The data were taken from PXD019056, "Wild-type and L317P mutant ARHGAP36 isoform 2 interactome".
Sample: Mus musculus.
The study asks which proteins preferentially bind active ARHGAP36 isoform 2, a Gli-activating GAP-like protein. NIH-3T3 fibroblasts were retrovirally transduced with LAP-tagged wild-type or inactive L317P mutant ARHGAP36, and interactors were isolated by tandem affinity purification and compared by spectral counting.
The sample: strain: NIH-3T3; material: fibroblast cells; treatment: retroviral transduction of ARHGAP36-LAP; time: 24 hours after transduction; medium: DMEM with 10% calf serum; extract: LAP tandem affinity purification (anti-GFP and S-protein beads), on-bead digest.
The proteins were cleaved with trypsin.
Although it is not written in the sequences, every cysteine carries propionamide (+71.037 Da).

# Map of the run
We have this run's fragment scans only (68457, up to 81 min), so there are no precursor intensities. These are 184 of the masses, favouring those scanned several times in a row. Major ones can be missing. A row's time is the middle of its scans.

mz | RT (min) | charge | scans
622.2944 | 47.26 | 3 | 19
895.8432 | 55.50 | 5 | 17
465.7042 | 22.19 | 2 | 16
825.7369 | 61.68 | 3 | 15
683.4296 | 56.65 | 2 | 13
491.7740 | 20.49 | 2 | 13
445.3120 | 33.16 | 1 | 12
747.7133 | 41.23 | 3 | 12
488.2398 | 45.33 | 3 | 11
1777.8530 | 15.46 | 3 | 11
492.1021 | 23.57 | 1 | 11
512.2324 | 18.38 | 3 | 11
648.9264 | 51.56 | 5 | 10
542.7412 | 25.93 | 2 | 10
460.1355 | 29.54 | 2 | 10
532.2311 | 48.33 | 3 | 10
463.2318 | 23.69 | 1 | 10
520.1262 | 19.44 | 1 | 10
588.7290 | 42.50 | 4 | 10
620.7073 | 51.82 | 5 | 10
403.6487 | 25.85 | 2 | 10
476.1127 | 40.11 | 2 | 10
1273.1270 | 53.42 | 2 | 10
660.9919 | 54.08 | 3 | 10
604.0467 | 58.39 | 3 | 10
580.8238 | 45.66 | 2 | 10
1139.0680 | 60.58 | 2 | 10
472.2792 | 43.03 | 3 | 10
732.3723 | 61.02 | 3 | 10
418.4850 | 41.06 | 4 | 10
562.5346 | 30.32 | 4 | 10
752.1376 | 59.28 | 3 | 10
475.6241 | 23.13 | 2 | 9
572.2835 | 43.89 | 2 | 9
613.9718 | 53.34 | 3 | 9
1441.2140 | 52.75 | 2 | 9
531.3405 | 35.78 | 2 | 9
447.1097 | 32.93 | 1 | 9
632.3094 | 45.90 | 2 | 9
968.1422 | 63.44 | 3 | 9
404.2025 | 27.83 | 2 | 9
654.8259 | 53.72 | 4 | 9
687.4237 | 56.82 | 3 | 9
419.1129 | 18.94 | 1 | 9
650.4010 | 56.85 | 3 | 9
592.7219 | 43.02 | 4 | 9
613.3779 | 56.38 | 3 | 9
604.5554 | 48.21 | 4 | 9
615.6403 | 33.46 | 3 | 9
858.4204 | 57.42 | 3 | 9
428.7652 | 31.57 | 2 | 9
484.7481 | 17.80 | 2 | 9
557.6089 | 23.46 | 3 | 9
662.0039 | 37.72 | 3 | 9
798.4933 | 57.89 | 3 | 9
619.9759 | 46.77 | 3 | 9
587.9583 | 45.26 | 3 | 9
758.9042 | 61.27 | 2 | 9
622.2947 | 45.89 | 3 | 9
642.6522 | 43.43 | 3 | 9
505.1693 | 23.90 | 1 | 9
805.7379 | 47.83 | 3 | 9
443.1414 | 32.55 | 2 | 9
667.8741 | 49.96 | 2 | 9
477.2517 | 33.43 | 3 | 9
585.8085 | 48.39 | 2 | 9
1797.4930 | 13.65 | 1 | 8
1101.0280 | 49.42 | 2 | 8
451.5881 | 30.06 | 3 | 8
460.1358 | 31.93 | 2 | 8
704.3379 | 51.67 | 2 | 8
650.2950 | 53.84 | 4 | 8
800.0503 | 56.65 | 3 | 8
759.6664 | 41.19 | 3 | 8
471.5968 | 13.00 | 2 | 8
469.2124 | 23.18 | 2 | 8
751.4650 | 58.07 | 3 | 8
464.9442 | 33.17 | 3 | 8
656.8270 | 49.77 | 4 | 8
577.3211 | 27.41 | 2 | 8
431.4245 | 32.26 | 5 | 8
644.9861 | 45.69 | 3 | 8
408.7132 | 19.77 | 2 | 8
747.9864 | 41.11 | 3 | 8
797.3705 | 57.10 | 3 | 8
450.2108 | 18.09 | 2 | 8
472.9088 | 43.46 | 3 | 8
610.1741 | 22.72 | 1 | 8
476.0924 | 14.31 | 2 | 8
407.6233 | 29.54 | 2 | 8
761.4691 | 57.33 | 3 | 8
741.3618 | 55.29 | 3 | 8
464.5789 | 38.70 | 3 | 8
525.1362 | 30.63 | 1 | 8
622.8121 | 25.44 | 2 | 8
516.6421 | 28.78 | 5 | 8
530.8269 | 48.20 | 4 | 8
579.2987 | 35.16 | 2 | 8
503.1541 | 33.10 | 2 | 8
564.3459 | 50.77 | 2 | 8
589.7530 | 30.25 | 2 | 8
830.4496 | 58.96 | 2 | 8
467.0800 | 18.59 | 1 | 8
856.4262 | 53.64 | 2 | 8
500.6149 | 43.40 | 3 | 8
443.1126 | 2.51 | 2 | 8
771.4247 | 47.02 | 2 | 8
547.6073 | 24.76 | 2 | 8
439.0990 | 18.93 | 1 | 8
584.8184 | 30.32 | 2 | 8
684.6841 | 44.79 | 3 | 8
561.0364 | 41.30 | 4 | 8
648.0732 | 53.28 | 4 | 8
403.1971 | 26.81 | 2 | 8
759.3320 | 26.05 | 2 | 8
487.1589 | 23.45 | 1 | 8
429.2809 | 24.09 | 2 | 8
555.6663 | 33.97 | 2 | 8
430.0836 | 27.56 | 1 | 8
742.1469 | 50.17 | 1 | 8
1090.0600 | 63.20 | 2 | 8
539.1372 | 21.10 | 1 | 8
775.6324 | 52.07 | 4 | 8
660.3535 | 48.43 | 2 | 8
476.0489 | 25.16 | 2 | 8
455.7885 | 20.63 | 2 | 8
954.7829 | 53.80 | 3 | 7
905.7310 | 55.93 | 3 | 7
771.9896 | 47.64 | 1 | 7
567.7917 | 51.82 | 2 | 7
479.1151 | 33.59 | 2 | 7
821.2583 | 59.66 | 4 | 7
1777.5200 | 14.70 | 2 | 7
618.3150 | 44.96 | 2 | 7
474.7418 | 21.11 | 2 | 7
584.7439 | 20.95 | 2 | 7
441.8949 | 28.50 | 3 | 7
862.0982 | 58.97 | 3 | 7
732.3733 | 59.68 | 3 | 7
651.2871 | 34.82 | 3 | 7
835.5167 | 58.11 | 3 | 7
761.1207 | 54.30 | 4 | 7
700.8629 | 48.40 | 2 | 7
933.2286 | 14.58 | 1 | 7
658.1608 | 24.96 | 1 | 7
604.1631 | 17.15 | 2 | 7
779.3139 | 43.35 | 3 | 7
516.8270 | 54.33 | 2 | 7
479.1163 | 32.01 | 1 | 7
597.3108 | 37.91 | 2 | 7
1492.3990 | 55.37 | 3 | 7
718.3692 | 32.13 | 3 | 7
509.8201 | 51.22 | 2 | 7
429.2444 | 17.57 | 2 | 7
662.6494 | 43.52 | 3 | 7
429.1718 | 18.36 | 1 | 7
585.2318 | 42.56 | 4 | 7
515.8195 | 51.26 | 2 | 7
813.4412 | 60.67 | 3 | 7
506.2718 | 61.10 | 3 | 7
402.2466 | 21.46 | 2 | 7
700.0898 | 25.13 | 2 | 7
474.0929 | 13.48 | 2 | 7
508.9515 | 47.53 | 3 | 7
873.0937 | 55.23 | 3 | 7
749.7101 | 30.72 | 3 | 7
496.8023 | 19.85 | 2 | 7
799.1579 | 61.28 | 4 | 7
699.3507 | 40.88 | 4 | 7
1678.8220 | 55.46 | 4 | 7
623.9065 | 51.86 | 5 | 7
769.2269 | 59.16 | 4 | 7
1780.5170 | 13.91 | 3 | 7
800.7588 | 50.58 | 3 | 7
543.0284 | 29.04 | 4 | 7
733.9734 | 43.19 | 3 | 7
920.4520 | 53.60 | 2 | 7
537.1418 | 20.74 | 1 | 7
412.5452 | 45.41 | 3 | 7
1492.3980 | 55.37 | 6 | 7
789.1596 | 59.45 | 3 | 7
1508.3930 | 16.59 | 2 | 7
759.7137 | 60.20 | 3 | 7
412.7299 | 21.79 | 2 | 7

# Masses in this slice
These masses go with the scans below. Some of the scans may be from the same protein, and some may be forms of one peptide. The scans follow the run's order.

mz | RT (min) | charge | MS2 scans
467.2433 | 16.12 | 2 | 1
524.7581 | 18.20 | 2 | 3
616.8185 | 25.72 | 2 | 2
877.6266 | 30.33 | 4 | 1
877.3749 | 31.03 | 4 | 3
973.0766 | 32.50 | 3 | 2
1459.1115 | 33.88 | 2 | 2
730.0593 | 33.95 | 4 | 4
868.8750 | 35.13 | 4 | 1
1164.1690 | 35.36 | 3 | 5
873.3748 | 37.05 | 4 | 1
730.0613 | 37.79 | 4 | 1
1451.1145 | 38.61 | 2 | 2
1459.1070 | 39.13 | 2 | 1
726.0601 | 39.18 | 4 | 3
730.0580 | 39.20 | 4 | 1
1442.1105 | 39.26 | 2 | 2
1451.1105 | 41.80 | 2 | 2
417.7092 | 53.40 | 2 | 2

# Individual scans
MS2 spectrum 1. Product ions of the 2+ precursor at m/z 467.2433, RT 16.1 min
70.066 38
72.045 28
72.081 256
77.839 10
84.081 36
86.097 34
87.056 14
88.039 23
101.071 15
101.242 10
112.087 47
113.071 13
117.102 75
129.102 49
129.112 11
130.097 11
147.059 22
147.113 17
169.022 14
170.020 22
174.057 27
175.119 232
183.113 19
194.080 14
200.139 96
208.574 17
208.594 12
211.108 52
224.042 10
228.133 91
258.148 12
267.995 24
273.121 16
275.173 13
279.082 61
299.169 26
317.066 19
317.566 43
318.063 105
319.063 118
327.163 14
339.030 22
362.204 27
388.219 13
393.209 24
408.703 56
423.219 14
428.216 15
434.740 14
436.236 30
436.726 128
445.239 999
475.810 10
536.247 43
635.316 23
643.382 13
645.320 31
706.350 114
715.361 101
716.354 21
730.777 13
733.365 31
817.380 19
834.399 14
Assigned peaks:
- imm(V), 72.08
- imm(K-NH3), 84.08
- imm(Q), 101.07
- y1-H2O, 129.10
- y1, 147.11
- a2, 200.14
- b2-NH3, 211.11
- b2, 228.13
- y2-NH3, 258.15
- y2, 275.17
- b3, 299.17
- y3, 362.20
- y7-H2O++, 408.70
- y4, 536.25
- y5, 635.32
- y6, 706.35
- y7-NH3, 817.38
- y7, 834.40
Top hit: VQAVCSQK - 99%

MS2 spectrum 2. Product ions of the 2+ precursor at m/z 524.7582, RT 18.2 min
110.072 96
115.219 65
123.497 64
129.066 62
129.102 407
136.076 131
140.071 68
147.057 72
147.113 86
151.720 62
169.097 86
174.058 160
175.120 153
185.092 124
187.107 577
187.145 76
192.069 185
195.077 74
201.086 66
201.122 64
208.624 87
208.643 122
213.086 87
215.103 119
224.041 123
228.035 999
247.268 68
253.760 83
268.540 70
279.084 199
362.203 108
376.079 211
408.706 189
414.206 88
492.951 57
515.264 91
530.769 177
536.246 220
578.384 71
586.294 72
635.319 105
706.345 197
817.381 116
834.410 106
Compared with scan 1, this peptide measures about 115.03 Da heavier. Recurring here: scan 1's y1, y3, y4, y5, y6 and y7. Moved by the same mass: scan 1's b3 to 414.21 (b4 here).
Assigned peaks:
- y1-H2O, 129.10
- y1, 147.11
- a2, 187.11
- b2, 215.10
- y3, 362.20
- y7-H2O++, 408.71
- b4, 414.21
- y4, 536.25
- y5, 635.32
- y6, 706.35
- y7-NH3, 817.38
- y7, 834.41
Top hit: DVQAVCSQK - 99%

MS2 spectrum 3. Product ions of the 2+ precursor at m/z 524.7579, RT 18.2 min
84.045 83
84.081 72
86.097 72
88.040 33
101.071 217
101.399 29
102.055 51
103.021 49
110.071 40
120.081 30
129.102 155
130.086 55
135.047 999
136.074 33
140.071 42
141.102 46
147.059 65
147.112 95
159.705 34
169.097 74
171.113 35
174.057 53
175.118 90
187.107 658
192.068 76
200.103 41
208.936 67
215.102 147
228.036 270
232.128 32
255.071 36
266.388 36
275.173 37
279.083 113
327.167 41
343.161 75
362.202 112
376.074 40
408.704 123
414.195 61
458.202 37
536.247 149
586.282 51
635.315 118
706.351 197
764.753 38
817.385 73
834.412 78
The same precursor as scan 2 and at about the same time. The peaks in common include that scan's b2, b4, y1, y3, y4, y5, y6 and y7.
Assigned peaks:
- imm(Q-NH3), 84.05
- imm(K-NH3), 84.08
- a1, 88.04
- imm(Q), 101.07
- y1-H2O, 129.10
- y1-NH3, 130.09
- y1, 147.11
- a2, 187.11
- b2, 215.10
- y2, 275.17
- b3, 343.16
- y3, 362.20
- y7-H2O++, 408.70
- b4, 414.20
- y4, 536.25
- y5, 635.32
- y6, 706.35
- y7-NH3, 817.39
- y7, 834.41
Top hit: DVQAVCSQK - 99%

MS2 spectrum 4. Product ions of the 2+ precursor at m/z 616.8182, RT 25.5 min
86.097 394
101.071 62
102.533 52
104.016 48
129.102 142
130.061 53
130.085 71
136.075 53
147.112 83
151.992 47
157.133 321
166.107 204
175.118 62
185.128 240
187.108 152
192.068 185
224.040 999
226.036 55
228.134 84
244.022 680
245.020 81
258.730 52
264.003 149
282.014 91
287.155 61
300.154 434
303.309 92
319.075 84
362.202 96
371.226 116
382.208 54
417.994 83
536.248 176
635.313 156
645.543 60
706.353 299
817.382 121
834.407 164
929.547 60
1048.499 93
Compared with scan 2, this peptide measures about 184.12 Da heavier. Recurring here: scan 2's y1, y3, y4, y5, y6 and y7.
Assigned peaks:
- imm(L/I), 86.10
- imm(Q), 101.07
- y1-H2O, 129.10
- y1-NH3, 130.09
- y1, 147.11
- a2, 157.13
- b2, 185.13
- int(VQ), 228.13
- b3, 300.15
- y3, 362.20
- y4, 536.25
- y5, 635.31
- y6, 706.35
- y7-NH3, 817.38
- y7, 834.41
- y9, 1048.50
Top hit: LADVQAVCSQK - 99%

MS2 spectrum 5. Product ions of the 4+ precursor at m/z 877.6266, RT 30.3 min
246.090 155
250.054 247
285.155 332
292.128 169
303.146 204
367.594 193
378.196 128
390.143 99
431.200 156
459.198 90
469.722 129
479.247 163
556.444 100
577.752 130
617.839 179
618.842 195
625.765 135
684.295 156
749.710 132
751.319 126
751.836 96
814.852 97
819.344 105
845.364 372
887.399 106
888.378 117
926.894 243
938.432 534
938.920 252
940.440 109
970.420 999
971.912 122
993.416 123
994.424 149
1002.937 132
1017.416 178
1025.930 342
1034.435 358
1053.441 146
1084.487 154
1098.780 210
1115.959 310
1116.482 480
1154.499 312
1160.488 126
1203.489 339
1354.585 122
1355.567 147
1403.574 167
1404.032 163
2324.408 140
Assigned peaks:
- int(AC), 246.09
- b3, 285.16
- int(YQ), 292.13
- int(CK), 303.15
- y4, 378.20
- int(TNC), 390.14
- b4, 459.20
- y8++, 469.72
- y5, 479.25
- y10++, 577.75
- y13++, 751.32
- b14-NH3++, 819.34
- y15++, 845.36
- b8, 887.40
- y16++, 926.89
- y8, 938.43
- y17++, 970.42
- b17-H2O++, 994.42
- y18-NH3++, 1025.93
- y18++, 1034.44
- y9, 1053.44
- b10-H2O, 1084.49
- y19++, 1115.96
- y10, 1154.50
Top hit: NVACKN(+0.98)GQTNCYQSYSTM(+15.99)SITDCRETGSSK as its M+1 isotope - 70%; or NVACKNGQ(+0.98)TNCYQSYSTM(+15.99)SITDCRETGSSK as its M+1 isotope - 15%

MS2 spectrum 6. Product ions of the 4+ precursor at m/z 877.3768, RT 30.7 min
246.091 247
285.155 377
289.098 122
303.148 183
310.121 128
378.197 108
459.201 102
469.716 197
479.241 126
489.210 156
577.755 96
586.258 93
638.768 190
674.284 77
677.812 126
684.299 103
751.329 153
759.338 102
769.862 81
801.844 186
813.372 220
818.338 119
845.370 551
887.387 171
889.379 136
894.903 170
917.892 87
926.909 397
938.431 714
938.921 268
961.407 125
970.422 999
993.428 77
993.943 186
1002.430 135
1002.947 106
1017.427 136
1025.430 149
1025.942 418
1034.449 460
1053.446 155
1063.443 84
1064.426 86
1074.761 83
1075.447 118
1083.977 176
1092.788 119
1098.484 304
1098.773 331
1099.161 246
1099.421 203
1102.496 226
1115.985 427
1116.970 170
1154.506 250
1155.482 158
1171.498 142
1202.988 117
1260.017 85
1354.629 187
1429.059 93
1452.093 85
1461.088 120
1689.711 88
Assigned peaks:
- int(AC), 246.09
- b3, 285.16
- int(CK), 303.15
- y4, 378.20
- b4, 459.20
- y8++, 469.72
- y5, 479.24
- int(ACKN(+0.98)), 489.21
- y10++, 577.76
- b11++, 638.77
- y12++, 677.81
- b6-H2O, 684.30
- y13++, 751.33
- b7, 759.34
- y14++, 801.84
- y15-CH4SO++, 813.37
- y15++, 845.37
- b8, 887.39
- y16-CH4SO++, 894.90
- y16-H2O++, 917.89
- y16++, 926.91
- y8, 938.43
- y17-H2O++, 961.41
- y17++, 970.42
- y18-H2O++, 1025.43
- y18-NH3++, 1025.94
- y18++, 1034.45
- y9, 1053.45
- y27+++, 1074.76
- y19-CH4SO++, 1083.98
- y28+++, 1098.48
- b10, 1102.50
- y19++, 1115.99
- y10, 1154.51
- y20++, 1202.99
- y21++, 1260.02
- y12, 1354.63
- y25-NH3++, 1452.09
- y15, 1689.71
Top hit: NVACKN(+0.98)GQTNCYQSYSTM(+15.99)SITDCRETGSSK - 95%

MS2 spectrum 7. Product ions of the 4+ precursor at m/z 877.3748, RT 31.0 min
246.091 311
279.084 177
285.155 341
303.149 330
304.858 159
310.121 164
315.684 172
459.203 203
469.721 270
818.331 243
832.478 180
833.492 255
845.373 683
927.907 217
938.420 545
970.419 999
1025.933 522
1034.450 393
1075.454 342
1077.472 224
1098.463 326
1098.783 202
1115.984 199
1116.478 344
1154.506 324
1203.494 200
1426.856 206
The same precursor as scan 6 and at about the same time. Shared peaks include scan 6's b4, y8++, y10, y15++, y17++, y18++, y19++ and y28+++.
Assigned peaks:
- int(AC), 246.09
- b3, 285.16
- int(CK), 303.15
- b4, 459.20
- y8++, 469.72
- y15++, 845.37
- y17-CH4SO++, 938.42
- y17++, 970.42
- y18-NH3++, 1025.93
- y18++, 1034.45
- y28+++, 1098.46
- y19++, 1115.98
- y19++ isotope, 1116.48
- y10, 1154.51
Top hit: NVACKN(+0.98)GQTNCYQSYSTM(+15.99)SITDCRETGSSK - 70%; or NVACKNGQTN(+0.98)CYQSYSTM(+15.99)SITDCRETGSSK - 10%

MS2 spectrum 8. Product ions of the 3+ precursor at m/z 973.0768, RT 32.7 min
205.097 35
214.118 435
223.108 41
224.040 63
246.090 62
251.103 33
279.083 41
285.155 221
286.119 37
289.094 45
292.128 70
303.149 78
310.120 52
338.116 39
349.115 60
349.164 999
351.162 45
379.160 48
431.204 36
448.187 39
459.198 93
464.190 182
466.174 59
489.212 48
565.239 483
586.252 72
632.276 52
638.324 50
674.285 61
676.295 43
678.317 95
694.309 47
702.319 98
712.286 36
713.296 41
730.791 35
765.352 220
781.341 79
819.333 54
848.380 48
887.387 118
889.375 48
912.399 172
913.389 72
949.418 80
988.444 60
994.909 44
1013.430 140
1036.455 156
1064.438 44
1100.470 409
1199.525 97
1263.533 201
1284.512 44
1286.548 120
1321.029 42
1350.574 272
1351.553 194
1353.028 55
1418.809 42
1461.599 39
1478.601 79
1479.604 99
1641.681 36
Against scan 6, the neutral mass is about 589.27 Da lighter. The peaks in common include that scan's b3, b4 and b8. Moved by the same mass, divided by the ion's charge: scan 6's y8 to 349.16 (y2 here), y10 to 565.24 (y4 here), y12 to 765.35 (y6 here), y16++ to 632.28 (y10++ here).
Assigned peaks:
- b2, 214.12
- int(SY-CO), 223.11
- int(AC), 246.09
- int(SY), 251.10
- b3, 285.16
- int(NC), 289.09
- int(YQ), 292.13
- int(CK), 303.15
- int(CY-CO), 310.12
- int(CY), 338.12
- y2, 349.16
- int(YQS), 379.16
- a4, 431.20
- y7-NH3++, 448.19
- b4, 459.20
- y3, 464.19
- int(CYQ), 466.17
- int(ACKN(+0.98)), 489.21
- y4, 565.24
- y10++, 632.28
- y5, 678.32
- b6, 702.32
- y6, 765.35
- b14-NH3++, 819.33
- b8, 887.39
- y7, 912.40
- b9, 988.44
- b17-NH3++, 994.91
- y8, 1013.43
- y9, 1100.47
- y10-CH4SO, 1199.53
- y10, 1263.53
- y11, 1350.57
- y12-NH3, 1461.60
- y12, 1478.60
- y12 isotope, 1479.60
- y13, 1641.68
Top hit: NVACKN(+0.98)GQTNCYQSYSTM(+15.99)SITDCR - 80%

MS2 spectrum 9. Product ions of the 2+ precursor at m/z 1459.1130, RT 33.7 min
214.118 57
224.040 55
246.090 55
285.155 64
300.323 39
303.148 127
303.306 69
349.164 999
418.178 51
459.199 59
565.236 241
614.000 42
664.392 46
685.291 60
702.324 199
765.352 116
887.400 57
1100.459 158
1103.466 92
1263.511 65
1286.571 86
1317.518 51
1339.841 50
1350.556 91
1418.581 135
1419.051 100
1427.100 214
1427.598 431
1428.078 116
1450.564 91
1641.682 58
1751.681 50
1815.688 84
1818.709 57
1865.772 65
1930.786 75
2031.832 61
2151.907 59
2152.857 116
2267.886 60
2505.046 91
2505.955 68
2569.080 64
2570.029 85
Compared with scan 6, the neutral mass is about 589.27 Da lighter. Shared peaks include that scan's b3, b4 and b8. Shifted by that mass: scan 6's y8 to 349.16 (y2 here), y10 to 565.24 (y4 here), y12 to 765.35 (y6 here), y15 to 1100.46 (y9 here).
Assigned peaks:
- b2, 214.12
- int(AC), 246.09
- b3, 285.16
- int(CK), 303.15
- y2, 349.16
- b4, 459.20
- y4, 565.24
- b6-NH3, 685.29
- b6, 702.32
- y6, 765.35
- b8, 887.40
- y9, 1100.46
- y10, 1263.51
- y11, 1350.56
- precursor-CH4SO++, 1427.10
- precursor-CH4SO++ isotope, 1427.60
- y13, 1641.68
- y15-CH4SO, 1865.77
- y18-CH4SO, 2151.91
- b18, 2152.86
- b22-CH4SO, 2505.05
- b22, 2569.08
Top hit: NVACKN(+0.98)GQTNCYQSYSTM(+15.99)SITDCR - 99%

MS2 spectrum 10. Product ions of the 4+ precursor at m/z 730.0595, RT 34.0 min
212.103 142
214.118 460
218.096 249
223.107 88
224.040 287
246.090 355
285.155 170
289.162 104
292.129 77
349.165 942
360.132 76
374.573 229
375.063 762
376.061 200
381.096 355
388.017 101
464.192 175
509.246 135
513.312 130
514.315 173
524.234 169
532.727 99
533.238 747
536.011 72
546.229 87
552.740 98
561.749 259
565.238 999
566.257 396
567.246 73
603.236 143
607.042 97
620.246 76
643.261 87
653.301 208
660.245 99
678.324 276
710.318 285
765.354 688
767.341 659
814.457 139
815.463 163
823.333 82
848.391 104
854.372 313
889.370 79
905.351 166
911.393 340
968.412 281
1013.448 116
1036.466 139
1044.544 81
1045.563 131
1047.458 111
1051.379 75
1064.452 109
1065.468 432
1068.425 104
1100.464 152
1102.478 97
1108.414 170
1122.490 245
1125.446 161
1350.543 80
The same neutral mass as scan 9, in a different charge state and at about the same time. The peaks in common include scan 9's b2, b3, y2, y4, y6 and y9.
Assigned peaks:
- b2, 214.12
- b3, 285.16
- y2, 349.17
- y3, 464.19
- y4, 565.24
- y5, 678.32
- y6, 765.35
- y7-CH4SO, 848.39
- y8, 1013.45
- y9-CH4SO, 1036.47
- b18-NH3++, 1068.43
- y9, 1100.46
- b10, 1102.48
Top hit: NVACKN(+0.98)GQTNCYQSYSTM(+15.99)SITDCR - 55%; or NVACKNGQTN(+0.98)CYQSYSTM(+15.99)SITDCR - 15%; or NVACKNGQ(+0.98)TNCYQSYSTM(+15.99)SITDCR - 5%
Positional isomers that this scan does not fully resolve.

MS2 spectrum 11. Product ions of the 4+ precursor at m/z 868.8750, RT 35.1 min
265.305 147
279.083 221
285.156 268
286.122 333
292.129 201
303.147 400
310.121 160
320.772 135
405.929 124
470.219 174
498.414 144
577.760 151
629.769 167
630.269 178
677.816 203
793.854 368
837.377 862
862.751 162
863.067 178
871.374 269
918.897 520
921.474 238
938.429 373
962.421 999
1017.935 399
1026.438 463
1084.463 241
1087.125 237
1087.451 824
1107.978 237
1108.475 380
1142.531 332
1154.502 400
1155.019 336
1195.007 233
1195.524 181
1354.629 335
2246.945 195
Assigned peaks:
- b3, 285.16
- int(YQ), 292.13
- int(CK), 303.15
- y10++, 577.76
- b11++, 629.77
- b11++ isotope, 630.27
- y12++, 677.82
- y14++, 793.85
- y15++, 837.38
- y16++, 918.90
- y8, 938.43
- y17++, 962.42
- y18-NH3++, 1017.94
- y18++, 1026.44
- b10, 1084.46
- y28+++, 1087.13
- y28+++ isotope, 1087.45
- y19++, 1107.98
- y19++ isotope, 1108.48
- y10, 1154.50
- y20++, 1195.01
- y12, 1354.63
Top hit: NVACKNGQTN(-17.03)CYQSYSTMSITDCRETGSSK - 15%; or NVACKN(-17.03)GQTNCYQSYSTMSITDCRETGSSK - 15%; or NVACKNGQ(-17.03)TNCYQSYSTMSITDCRETGSSK - 10%
Positional isomers that this scan does not fully resolve.

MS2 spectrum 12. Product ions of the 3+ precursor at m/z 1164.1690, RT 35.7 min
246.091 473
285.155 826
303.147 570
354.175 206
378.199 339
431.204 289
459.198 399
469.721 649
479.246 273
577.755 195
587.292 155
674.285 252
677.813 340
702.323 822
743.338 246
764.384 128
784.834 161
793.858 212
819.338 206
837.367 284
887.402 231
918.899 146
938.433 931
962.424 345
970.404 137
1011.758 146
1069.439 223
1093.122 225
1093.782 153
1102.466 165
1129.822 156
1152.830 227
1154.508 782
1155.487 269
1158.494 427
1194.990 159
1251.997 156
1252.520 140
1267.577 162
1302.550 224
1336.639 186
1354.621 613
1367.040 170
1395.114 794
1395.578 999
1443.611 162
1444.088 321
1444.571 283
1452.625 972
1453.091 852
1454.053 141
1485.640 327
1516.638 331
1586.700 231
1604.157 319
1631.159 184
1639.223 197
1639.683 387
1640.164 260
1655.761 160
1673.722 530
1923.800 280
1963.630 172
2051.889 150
Against scan 6, this peptide measures about 15.99 Da lighter. The peaks in common include scan 6's y4, y5, y8, y8++, y10, y10++, y12 and y12++. Shifted by that mass, divided by the ion's charge: that scan's y13++ to 743.34, y14++ to 793.86, y15 to 1673.72, y15++ to 837.37, y16++ to 918.90.
Assigned peaks:
- int(AC), 246.09
- b3, 285.16
- int(CK), 303.15
- y4, 378.20
- a4, 431.20
- b4, 459.20
- y8++, 469.72
- y5, 479.25
- y10++, 577.76
- b5, 587.29
- y12++, 677.81
- b6, 702.32
- y13++, 743.34
- y7, 764.38
- y14++, 793.86
- b14-NH3++, 819.34
- y15++, 837.37
- b8, 887.40
- y16++, 918.90
- y8, 938.43
- y17++, 962.42
- y28+++, 1093.12
- y10, 1154.51
- precursor-NH3+++, 1158.49
- y20++, 1194.99
- y11, 1267.58
- y22++, 1302.55
- y12-H2O, 1336.64
- y12, 1354.62
- y24++, 1395.11
- y25-H2O++, 1443.61
- y25-NH3++, 1444.09
- y25++, 1452.63
- y13, 1485.64
- y26++, 1516.64
- y14, 1586.70
- y28++, 1639.22
- y15-H2O, 1655.76
- y15, 1673.72
- y18, 2051.89
Top hit: NVACKN(+0.98)GQTNCYQSYSTMSITDCRETGSSK - 55%; or NVACKNGQ(+0.98)TNCYQSYSTMSITDCRETGSSK - 35%
Positional isomers that this scan does not fully resolve.

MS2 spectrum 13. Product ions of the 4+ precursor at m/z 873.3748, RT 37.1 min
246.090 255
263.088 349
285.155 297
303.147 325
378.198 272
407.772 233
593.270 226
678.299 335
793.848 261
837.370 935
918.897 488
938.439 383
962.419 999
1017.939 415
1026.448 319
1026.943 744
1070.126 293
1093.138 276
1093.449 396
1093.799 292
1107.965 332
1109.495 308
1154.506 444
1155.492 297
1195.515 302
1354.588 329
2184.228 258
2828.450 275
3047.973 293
Against scan 6, this peptide measures about 16.01 Da lighter. Recurring here: scan 6's b3, y4, y8 and y10. Moved by the same mass, divided by the ion's charge: that scan's y14++ to 793.85, y15++ to 837.37, y16++ to 918.90, y17++ to 962.42, y18++ to 1026.45.
Assigned peaks:
- int(AC), 246.09
- b3, 285.16
- int(CK), 303.15
- y4, 378.20
- y14++, 793.85
- y15++, 837.37
- y16++, 918.90
- y8, 938.44
- y17++, 962.42
- y18-NH3++, 1017.94
- y18++, 1026.45
- y18++ isotope, 1026.94
- y28+++, 1093.14
- y19++, 1107.97
- y10, 1154.51
Top hit: NVACKN(+0.98)GQTNCYQSYSTMSITDCRETGSSK - 55%; or NVACKNGQTN(+0.98)CYQSYSTMSITDCRETGSSK - 10%; or NVACKNGQTNCYQ(+0.98)SYSTMSITDCRETGSSK - 10%; or NVACKNGQ(+0.98)TNCYQSYSTMSITDCRETGSSK - 5%
Positional isomers that this scan does not fully resolve.

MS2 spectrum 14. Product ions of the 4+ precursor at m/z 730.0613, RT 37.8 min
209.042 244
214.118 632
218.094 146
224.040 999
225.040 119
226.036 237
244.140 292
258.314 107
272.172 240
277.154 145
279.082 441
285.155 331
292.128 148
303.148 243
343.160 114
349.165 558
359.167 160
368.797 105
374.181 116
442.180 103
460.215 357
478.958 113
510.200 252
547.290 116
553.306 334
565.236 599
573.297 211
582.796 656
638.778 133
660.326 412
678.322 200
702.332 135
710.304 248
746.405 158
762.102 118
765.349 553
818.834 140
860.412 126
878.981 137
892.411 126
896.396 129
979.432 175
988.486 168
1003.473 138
Same neutral mass as scan 9, at another charge, but 4 min later. Shared peaks include that scan's b2, b3, b6, y2, y4 and y6.
Assigned peaks:
- b2, 214.12
- b3, 285.16
- y2, 349.17
- y6-H2O++, 374.18
- b4-NH3, 442.18
- y4, 565.24
- b11++, 638.78
- y5, 678.32
- b6, 702.33
- y6, 765.35
- b14-H2O++, 818.83
Top hit: NVACKN(+0.98)GQTNCYQSYSTM(+15.99)SITDCR - 75%; or NVACKNGQTN(+0.98)CYQSYSTM(+15.99)SITDCR - 5%

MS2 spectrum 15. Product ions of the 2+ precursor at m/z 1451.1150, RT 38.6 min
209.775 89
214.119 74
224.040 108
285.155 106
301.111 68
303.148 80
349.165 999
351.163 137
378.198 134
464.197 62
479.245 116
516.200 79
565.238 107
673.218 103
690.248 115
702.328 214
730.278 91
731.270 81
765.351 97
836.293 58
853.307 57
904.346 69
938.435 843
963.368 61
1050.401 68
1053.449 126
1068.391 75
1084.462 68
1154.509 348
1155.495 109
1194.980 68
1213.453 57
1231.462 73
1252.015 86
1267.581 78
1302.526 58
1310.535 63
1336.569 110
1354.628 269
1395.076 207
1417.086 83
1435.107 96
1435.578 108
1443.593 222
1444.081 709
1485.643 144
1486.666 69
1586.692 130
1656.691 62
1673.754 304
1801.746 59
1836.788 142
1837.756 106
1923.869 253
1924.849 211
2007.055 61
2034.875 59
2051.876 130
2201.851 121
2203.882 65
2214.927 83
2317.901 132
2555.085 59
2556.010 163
Compared with scan 9, the neutral mass is about 16.00 Da lighter. Shared peaks include that scan's b2, b3, b6, y2, y4 and y6. Moved by the same mass: that scan's y9 to 1084.46.
Assigned peaks:
- b2, 214.12
- b3, 285.16
- y2, 349.17
- y3, 464.20
- y4, 565.24
- b6, 702.33
- y6, 765.35
- y9, 1084.46
Top hit: NVACKN(+0.98)GQTNCYQSYSTMSITDCR - 85%

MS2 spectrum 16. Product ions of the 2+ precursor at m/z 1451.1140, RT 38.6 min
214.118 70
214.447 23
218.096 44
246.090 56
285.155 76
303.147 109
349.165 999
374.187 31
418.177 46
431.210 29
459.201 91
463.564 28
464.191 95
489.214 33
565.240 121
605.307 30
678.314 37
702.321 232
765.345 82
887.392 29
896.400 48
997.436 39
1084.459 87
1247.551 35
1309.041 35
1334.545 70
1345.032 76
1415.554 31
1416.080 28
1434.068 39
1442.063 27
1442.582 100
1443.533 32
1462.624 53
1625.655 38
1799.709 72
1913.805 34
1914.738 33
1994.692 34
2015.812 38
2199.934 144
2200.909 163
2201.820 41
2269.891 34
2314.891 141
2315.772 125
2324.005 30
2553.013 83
Same precursor as scan 15 and at about the same time. Recurring here: scan 15's b2, b3, b6, y2, y3, y4, y6 and y9.
Assigned peaks:
- b2, 214.12
- int(AC-CO), 218.10
- int(AC), 246.09
- b3, 285.16
- int(CK), 303.15
- y2, 349.17
- int(ACK), 374.19
- int(CKN(+0.98)), 418.18
- b4, 459.20
- y3, 464.19
- int(ACKN(+0.98)), 489.21
- y4, 565.24
- y5, 678.31
- b6, 702.32
- y6, 765.35
- b8, 887.39
- y7, 896.40
- y8, 997.44
- y9, 1084.46
- y10, 1247.55
- y21++, 1309.04
- y11, 1334.55
- precursor-NH3++, 1442.58
- y12, 1462.62
- y14, 1799.71
- y15, 1913.81
- y18, 2199.93
- y19, 2314.89
Top hit: NVACKN(+0.98)GQTNCYQSYSTMSITDCR - 95%

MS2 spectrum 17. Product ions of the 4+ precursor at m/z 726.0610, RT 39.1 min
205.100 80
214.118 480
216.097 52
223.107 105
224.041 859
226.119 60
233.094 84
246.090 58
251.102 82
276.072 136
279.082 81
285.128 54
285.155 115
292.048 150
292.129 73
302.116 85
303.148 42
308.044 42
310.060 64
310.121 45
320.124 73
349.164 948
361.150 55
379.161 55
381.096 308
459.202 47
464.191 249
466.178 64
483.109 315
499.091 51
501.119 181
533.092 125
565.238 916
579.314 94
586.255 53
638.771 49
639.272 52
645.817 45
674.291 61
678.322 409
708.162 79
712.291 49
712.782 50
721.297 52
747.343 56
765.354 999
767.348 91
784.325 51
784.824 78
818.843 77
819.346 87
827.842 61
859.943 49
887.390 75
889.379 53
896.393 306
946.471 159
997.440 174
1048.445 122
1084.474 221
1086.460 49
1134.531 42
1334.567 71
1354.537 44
The same neutral mass as scan 15, in a different charge state. The peaks in common include scan 15's b2, b3, y2, y3, y4, y6 and y9.
Assigned peaks:
- int(TM-CO), 205.10
- b2, 214.12
- int(TN), 216.10
- int(SY-CO), 223.11
- int(TM), 233.09
- int(AC), 246.09
- int(SY), 251.10
- b3, 285.16
- int(YQ), 292.13
- int(STM-H2O), 302.12
- int(CK), 303.15
- int(STM), 320.12
- y2, 349.16
- int(YQS-H2O), 361.15
- int(YQS), 379.16
- b4, 459.20
- y3, 464.19
- y4, 565.24
- b11++, 638.77
- b11++ isotope, 639.27
- y5, 678.32
- y6-H2O, 747.34
- y6, 765.35
- b13++, 784.33
- b13++ isotope, 784.82
- b14-H2O++, 818.84
- b14-H2O++ isotope, 819.35
- b14++, 827.84
- y7, 896.39
- y8, 997.44
- y9, 1084.47
- y11, 1334.57
Top hit: NVACKN(+0.98)GQTNCYQSYSTMSITDCR - 80%; or NVACKNGQ(+0.98)TNCYQSYSTMSITDCR - 10%; or NVACKNGQTN(+0.98)CYQSYSTMSITDCR - 5%
Positional isomers that this scan does not fully resolve.

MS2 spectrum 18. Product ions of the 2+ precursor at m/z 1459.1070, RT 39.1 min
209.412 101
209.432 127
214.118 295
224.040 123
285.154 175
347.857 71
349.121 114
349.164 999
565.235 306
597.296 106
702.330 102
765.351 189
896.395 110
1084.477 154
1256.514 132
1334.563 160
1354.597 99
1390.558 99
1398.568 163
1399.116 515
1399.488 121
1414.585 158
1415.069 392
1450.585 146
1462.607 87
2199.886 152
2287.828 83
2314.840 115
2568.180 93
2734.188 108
The same precursor as scan 9, but 5 min later. The peaks in common include that scan's b2, b3, b6, y2, y4 and y6.
Assigned peaks:
- b2, 214.12
- b3, 285.15
- y2, 349.16
- y4, 565.24
- b6, 702.33
- y6, 765.35
- b10-H2O, 1084.48
- precursor-NH3++, 1450.59
Top hit: NVACKN(+0.98)GQTNCYQSYSTM(+15.99)SITDCR - 80%; or NVACKNGQTN(+0.98)CYQSYSTM(+15.99)SITDCR - 5%

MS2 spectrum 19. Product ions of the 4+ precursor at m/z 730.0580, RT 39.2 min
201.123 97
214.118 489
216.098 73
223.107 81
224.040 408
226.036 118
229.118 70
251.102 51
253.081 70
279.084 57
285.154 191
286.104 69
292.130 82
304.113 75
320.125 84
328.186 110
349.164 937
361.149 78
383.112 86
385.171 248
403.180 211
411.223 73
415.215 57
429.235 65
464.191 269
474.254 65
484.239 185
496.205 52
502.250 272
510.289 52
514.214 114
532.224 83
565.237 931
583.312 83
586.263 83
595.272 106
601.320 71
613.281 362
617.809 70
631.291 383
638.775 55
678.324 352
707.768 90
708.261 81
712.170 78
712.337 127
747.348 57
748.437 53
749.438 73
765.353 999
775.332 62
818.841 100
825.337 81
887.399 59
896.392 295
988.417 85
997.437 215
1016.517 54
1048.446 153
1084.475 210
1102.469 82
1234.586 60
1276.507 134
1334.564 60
Same neutral mass as scan 9, at another charge, but 5 min later. Shared peaks include scan 9's b2, b3, b8, y2, y4 and y6.
Assigned peaks:
- int(SI), 201.12
- b2, 214.12
- int(TN), 216.10
- int(SY-CO), 223.11
- int(SY), 251.10
- b3, 285.15
- int(YQ), 292.13
- y2, 349.16
- y3, 464.19
- y4, 565.24
- b11++, 638.78
- y5, 678.32
- y6-H2O, 747.35
- y6, 765.35
- b13-H2O++, 775.33
- b14-H2O++, 818.84
- b8, 887.40
- b10-H2O, 1084.48
- b22-NH3++, 1276.51
Top hit: NVACKN(+0.98)GQTNCYQSYSTM(+15.99)SITDCR - 75%; or NVACKNGQ(+0.98)TNCYQSYSTM(+15.99)SITDCR - 10%
Positional isomers that this scan does not fully resolve.

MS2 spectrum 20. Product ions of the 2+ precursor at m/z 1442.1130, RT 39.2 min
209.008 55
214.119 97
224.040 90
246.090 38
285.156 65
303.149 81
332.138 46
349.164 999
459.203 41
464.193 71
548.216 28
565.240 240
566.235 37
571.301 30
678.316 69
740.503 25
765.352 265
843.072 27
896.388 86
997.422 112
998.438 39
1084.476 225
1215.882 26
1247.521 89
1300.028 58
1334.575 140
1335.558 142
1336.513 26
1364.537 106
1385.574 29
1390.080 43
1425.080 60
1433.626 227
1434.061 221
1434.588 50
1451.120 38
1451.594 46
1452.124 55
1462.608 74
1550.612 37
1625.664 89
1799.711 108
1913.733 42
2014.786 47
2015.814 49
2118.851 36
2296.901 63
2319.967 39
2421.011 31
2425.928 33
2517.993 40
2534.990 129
Assigned peaks:
- b2, 214.12
- int(AC), 246.09
- b3, 285.16
- int(CK), 303.15
- y2-NH3, 332.14
- y2, 349.16
- b4, 459.20
- y3, 464.19
- y4-NH3, 548.22
- y4, 565.24
- y5, 678.32
- y6, 765.35
- y7, 896.39
- y8, 997.42
- b10, 1084.48
- y10, 1247.52
- y21++, 1300.03
- y11, 1334.58
- y22++, 1335.56
- precursor-NH3++, 1433.63
- y12, 1462.61
- y13, 1625.66
- y14, 1799.71
- y15, 1913.73
- y16, 2014.79
- b18, 2118.85
- y19, 2296.90
- b22-NH3, 2517.99
- b22, 2534.99
Top hit: NVACKN(-17.03)GQTNCYQSYSTMSITDCR - 35%; or NVACKNGQ(-17.03)TNCYQSYSTMSITDCR - 25%; or NVACKNGQTN(-17.03)CYQSYSTMSITDCR - 15%
Positional isomers that this scan does not fully resolve.

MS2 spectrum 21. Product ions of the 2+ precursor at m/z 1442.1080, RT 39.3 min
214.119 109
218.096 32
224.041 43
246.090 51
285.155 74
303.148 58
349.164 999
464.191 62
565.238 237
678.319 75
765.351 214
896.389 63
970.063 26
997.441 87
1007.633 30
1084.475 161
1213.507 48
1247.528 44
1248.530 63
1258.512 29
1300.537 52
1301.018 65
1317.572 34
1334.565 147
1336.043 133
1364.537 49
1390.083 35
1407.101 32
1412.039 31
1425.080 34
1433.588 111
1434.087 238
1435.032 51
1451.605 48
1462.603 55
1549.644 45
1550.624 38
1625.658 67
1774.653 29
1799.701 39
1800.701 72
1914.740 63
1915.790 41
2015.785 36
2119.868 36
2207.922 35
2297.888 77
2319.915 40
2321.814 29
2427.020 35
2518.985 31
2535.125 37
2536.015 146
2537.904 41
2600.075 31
Assigned peaks:
- b2, 214.12
- int(AC-CO), 218.10
- int(AC), 246.09
- b3, 285.16
- int(CK), 303.15
- y2, 349.16
- y3, 464.19
- y4, 565.24
- y5, 678.32
- y6, 765.35
- y7, 896.39
- y8, 997.44
- b10, 1084.48
- y10, 1247.53
- y10 isotope, 1248.53
- b11, 1258.51
- y11, 1334.57
- precursor-NH3++, 1433.59
- precursor-NH3++ isotope, 1434.09
- y12, 1462.60
- b13, 1549.64
Top hit: NVACKNGQTN(-17.03)CYQSYSTMSITDCR - 25%; or NVACKN(-17.03)GQTNCYQSYSTMSITDCR - 25%; or NVACKNGQ(-17.03)TNCYQSYSTMSITDCR - 20%
Positional isomers that this scan does not fully resolve.

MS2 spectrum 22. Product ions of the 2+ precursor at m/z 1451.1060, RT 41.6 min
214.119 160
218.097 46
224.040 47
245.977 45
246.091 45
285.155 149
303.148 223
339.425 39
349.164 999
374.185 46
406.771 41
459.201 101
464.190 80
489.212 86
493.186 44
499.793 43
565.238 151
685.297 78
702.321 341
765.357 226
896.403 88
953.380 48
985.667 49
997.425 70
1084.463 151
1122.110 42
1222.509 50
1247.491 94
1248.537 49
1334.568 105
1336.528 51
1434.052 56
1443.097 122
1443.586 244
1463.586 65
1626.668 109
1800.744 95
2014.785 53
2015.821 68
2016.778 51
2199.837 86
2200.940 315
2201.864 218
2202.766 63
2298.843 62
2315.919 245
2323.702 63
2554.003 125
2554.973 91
The same precursor as scan 16, but 3 min later. Shared peaks include scan 16's b6, y2, y3, y4, y6, y7, y9 and y11.
Assigned peaks:
- b2, 214.12
- int(AC-CO), 218.10
- int(AC), 246.09
- b3, 285.16
- int(CK), 303.15
- y2, 349.16
- int(ACK), 374.19
- b4, 459.20
- y3, 464.19
- int(ACKN(+0.98)), 489.21
- y4, 565.24
- b6-NH3, 685.30
- b6, 702.32
- y6, 765.36
- y7, 896.40
- y9, 1084.46
- y11, 1334.57
- b15-NH3, 1800.74
Top hit: NVACKN(+0.98)GQTNCYQSYSTMSITDCR - 75%; or NVACKNGQTNCYQ(+0.98)SYSTMSITDCR - 10%
Positional isomers that this scan does not fully resolve.

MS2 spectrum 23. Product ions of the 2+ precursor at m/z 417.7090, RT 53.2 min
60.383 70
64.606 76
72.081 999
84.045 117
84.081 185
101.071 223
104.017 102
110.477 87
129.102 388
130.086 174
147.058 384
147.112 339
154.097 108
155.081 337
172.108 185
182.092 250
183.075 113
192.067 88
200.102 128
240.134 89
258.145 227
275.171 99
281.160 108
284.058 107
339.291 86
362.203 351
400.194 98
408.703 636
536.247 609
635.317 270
Relative to scan 1, this peptide measures about 99.07 Da lighter. Shared peaks include that scan's y1, y2, y3, y4 and y5. Shifted by that mass: that scan's b3 to 200.10 (b2 here).
Assigned peaks:
- imm(V), 72.08
- imm(Q-NH3), 84.05
- imm(K-NH3), 84.08
- a1, 101.07
- y1-H2O, 129.10
- y1-NH3, 130.09
- y1, 147.11
- a2, 172.11
- b2-H2O, 182.09
- b2-NH3, 183.08
- b2, 200.10
- y2-NH3, 258.15
- y2, 275.17
- b3-H2O, 281.16
- y3, 362.20
- precursor-H2O++, 408.70
- y4, 536.25
- y5, 635.32
Top hit: QAVCSQK - 99%

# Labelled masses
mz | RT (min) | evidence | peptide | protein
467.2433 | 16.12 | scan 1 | VQAVCSQK | RNASE1 of Bos taurus, a contaminant
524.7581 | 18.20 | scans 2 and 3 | DVQAVCSQK | RNASE1 of Bos taurus, a contaminant
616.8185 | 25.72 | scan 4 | LADVQAVCSQK | RNASE1 of Bos taurus, a contaminant
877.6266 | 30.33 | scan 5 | NVACKN(+0.98)GQTNCYQSYSTM(+15.99)SITDCRETGSSK as its M+1 isotope (uncertain) | RNASE1 of Bos taurus, a contaminant
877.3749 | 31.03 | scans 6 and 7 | NVACKN(+0.98)GQTNCYQSYSTM(+15.99)SITDCRETGSSK | RNASE1 of Bos taurus, a contaminant
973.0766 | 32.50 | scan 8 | NVACKN(+0.98)GQTNCYQSYSTM(+15.99)SITDCR (uncertain) | RNASE1 of Bos taurus, a contaminant, if the peptide is right
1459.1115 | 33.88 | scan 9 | NVACKN(+0.98)GQTNCYQSYSTM(+15.99)SITDCR | RNASE1 of Bos taurus, a contaminant
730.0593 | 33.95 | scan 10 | NVACKN(+0.98)GQTNCYQSYSTM(+15.99)SITDCR (uncertain) | RNASE1 of Bos taurus, a contaminant, if the peptide is right
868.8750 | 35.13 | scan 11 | NVACKNGQTN(-17.03)CYQSYSTMSITDCRETGSSK (only a guess) | RNASE1 of Bos taurus, a contaminant, if the peptide is right
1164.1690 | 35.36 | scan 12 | NVACKN(+0.98)GQTNCYQSYSTMSITDCRETGSSK (site uncertain) | RNASE1 of Bos taurus, a contaminant
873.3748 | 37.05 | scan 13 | NVACKN(+0.98)GQTNCYQSYSTMSITDCRETGSSK (site uncertain) | RNASE1 of Bos taurus, a contaminant
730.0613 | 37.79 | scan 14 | NVACKN(+0.98)GQTNCYQSYSTM(+15.99)SITDCR (uncertain) | RNASE1 of Bos taurus, a contaminant
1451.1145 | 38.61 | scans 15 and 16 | NVACKN(+0.98)GQTNCYQSYSTMSITDCR | RNASE1 of Bos taurus, a contaminant
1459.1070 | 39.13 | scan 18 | NVACKN(+0.98)GQTNCYQSYSTM(+15.99)SITDCR (uncertain) | RNASE1 of Bos taurus, a contaminant
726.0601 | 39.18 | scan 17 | NVACKN(+0.98)GQTNCYQSYSTMSITDCR (site uncertain) | RNASE1 of Bos taurus, a contaminant
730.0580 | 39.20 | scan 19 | NVACKN(+0.98)GQTNCYQSYSTM(+15.99)SITDCR (site uncertain) | RNASE1 of Bos taurus, a contaminant
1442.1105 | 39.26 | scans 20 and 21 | NVACKN(-17.03)GQTNCYQSYSTMSITDCR (only a guess) | RNASE1 of Bos taurus, a contaminant, if the peptide is right
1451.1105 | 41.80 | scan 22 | NVACKN(+0.98)GQTNCYQSYSTMSITDCR (site uncertain) | RNASE1 of Bos taurus, a contaminant
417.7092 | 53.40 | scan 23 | QAVCSQK | RNASE1 of Bos taurus, a contaminant

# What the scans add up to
- Scans 1, 2, 3, 4, 5, 6, 9, 12, 13, 14, 15, 16, 17, 18, 19, 22 and 23: 6 peptides of Ribonuclease pancreatic (RNASE1, P61823, Bos taurus), a common contaminant. These scans cover residues 77-117 of its 150 residues. Scans 7, 8, 10, 11, 20 and 21 may belong here too.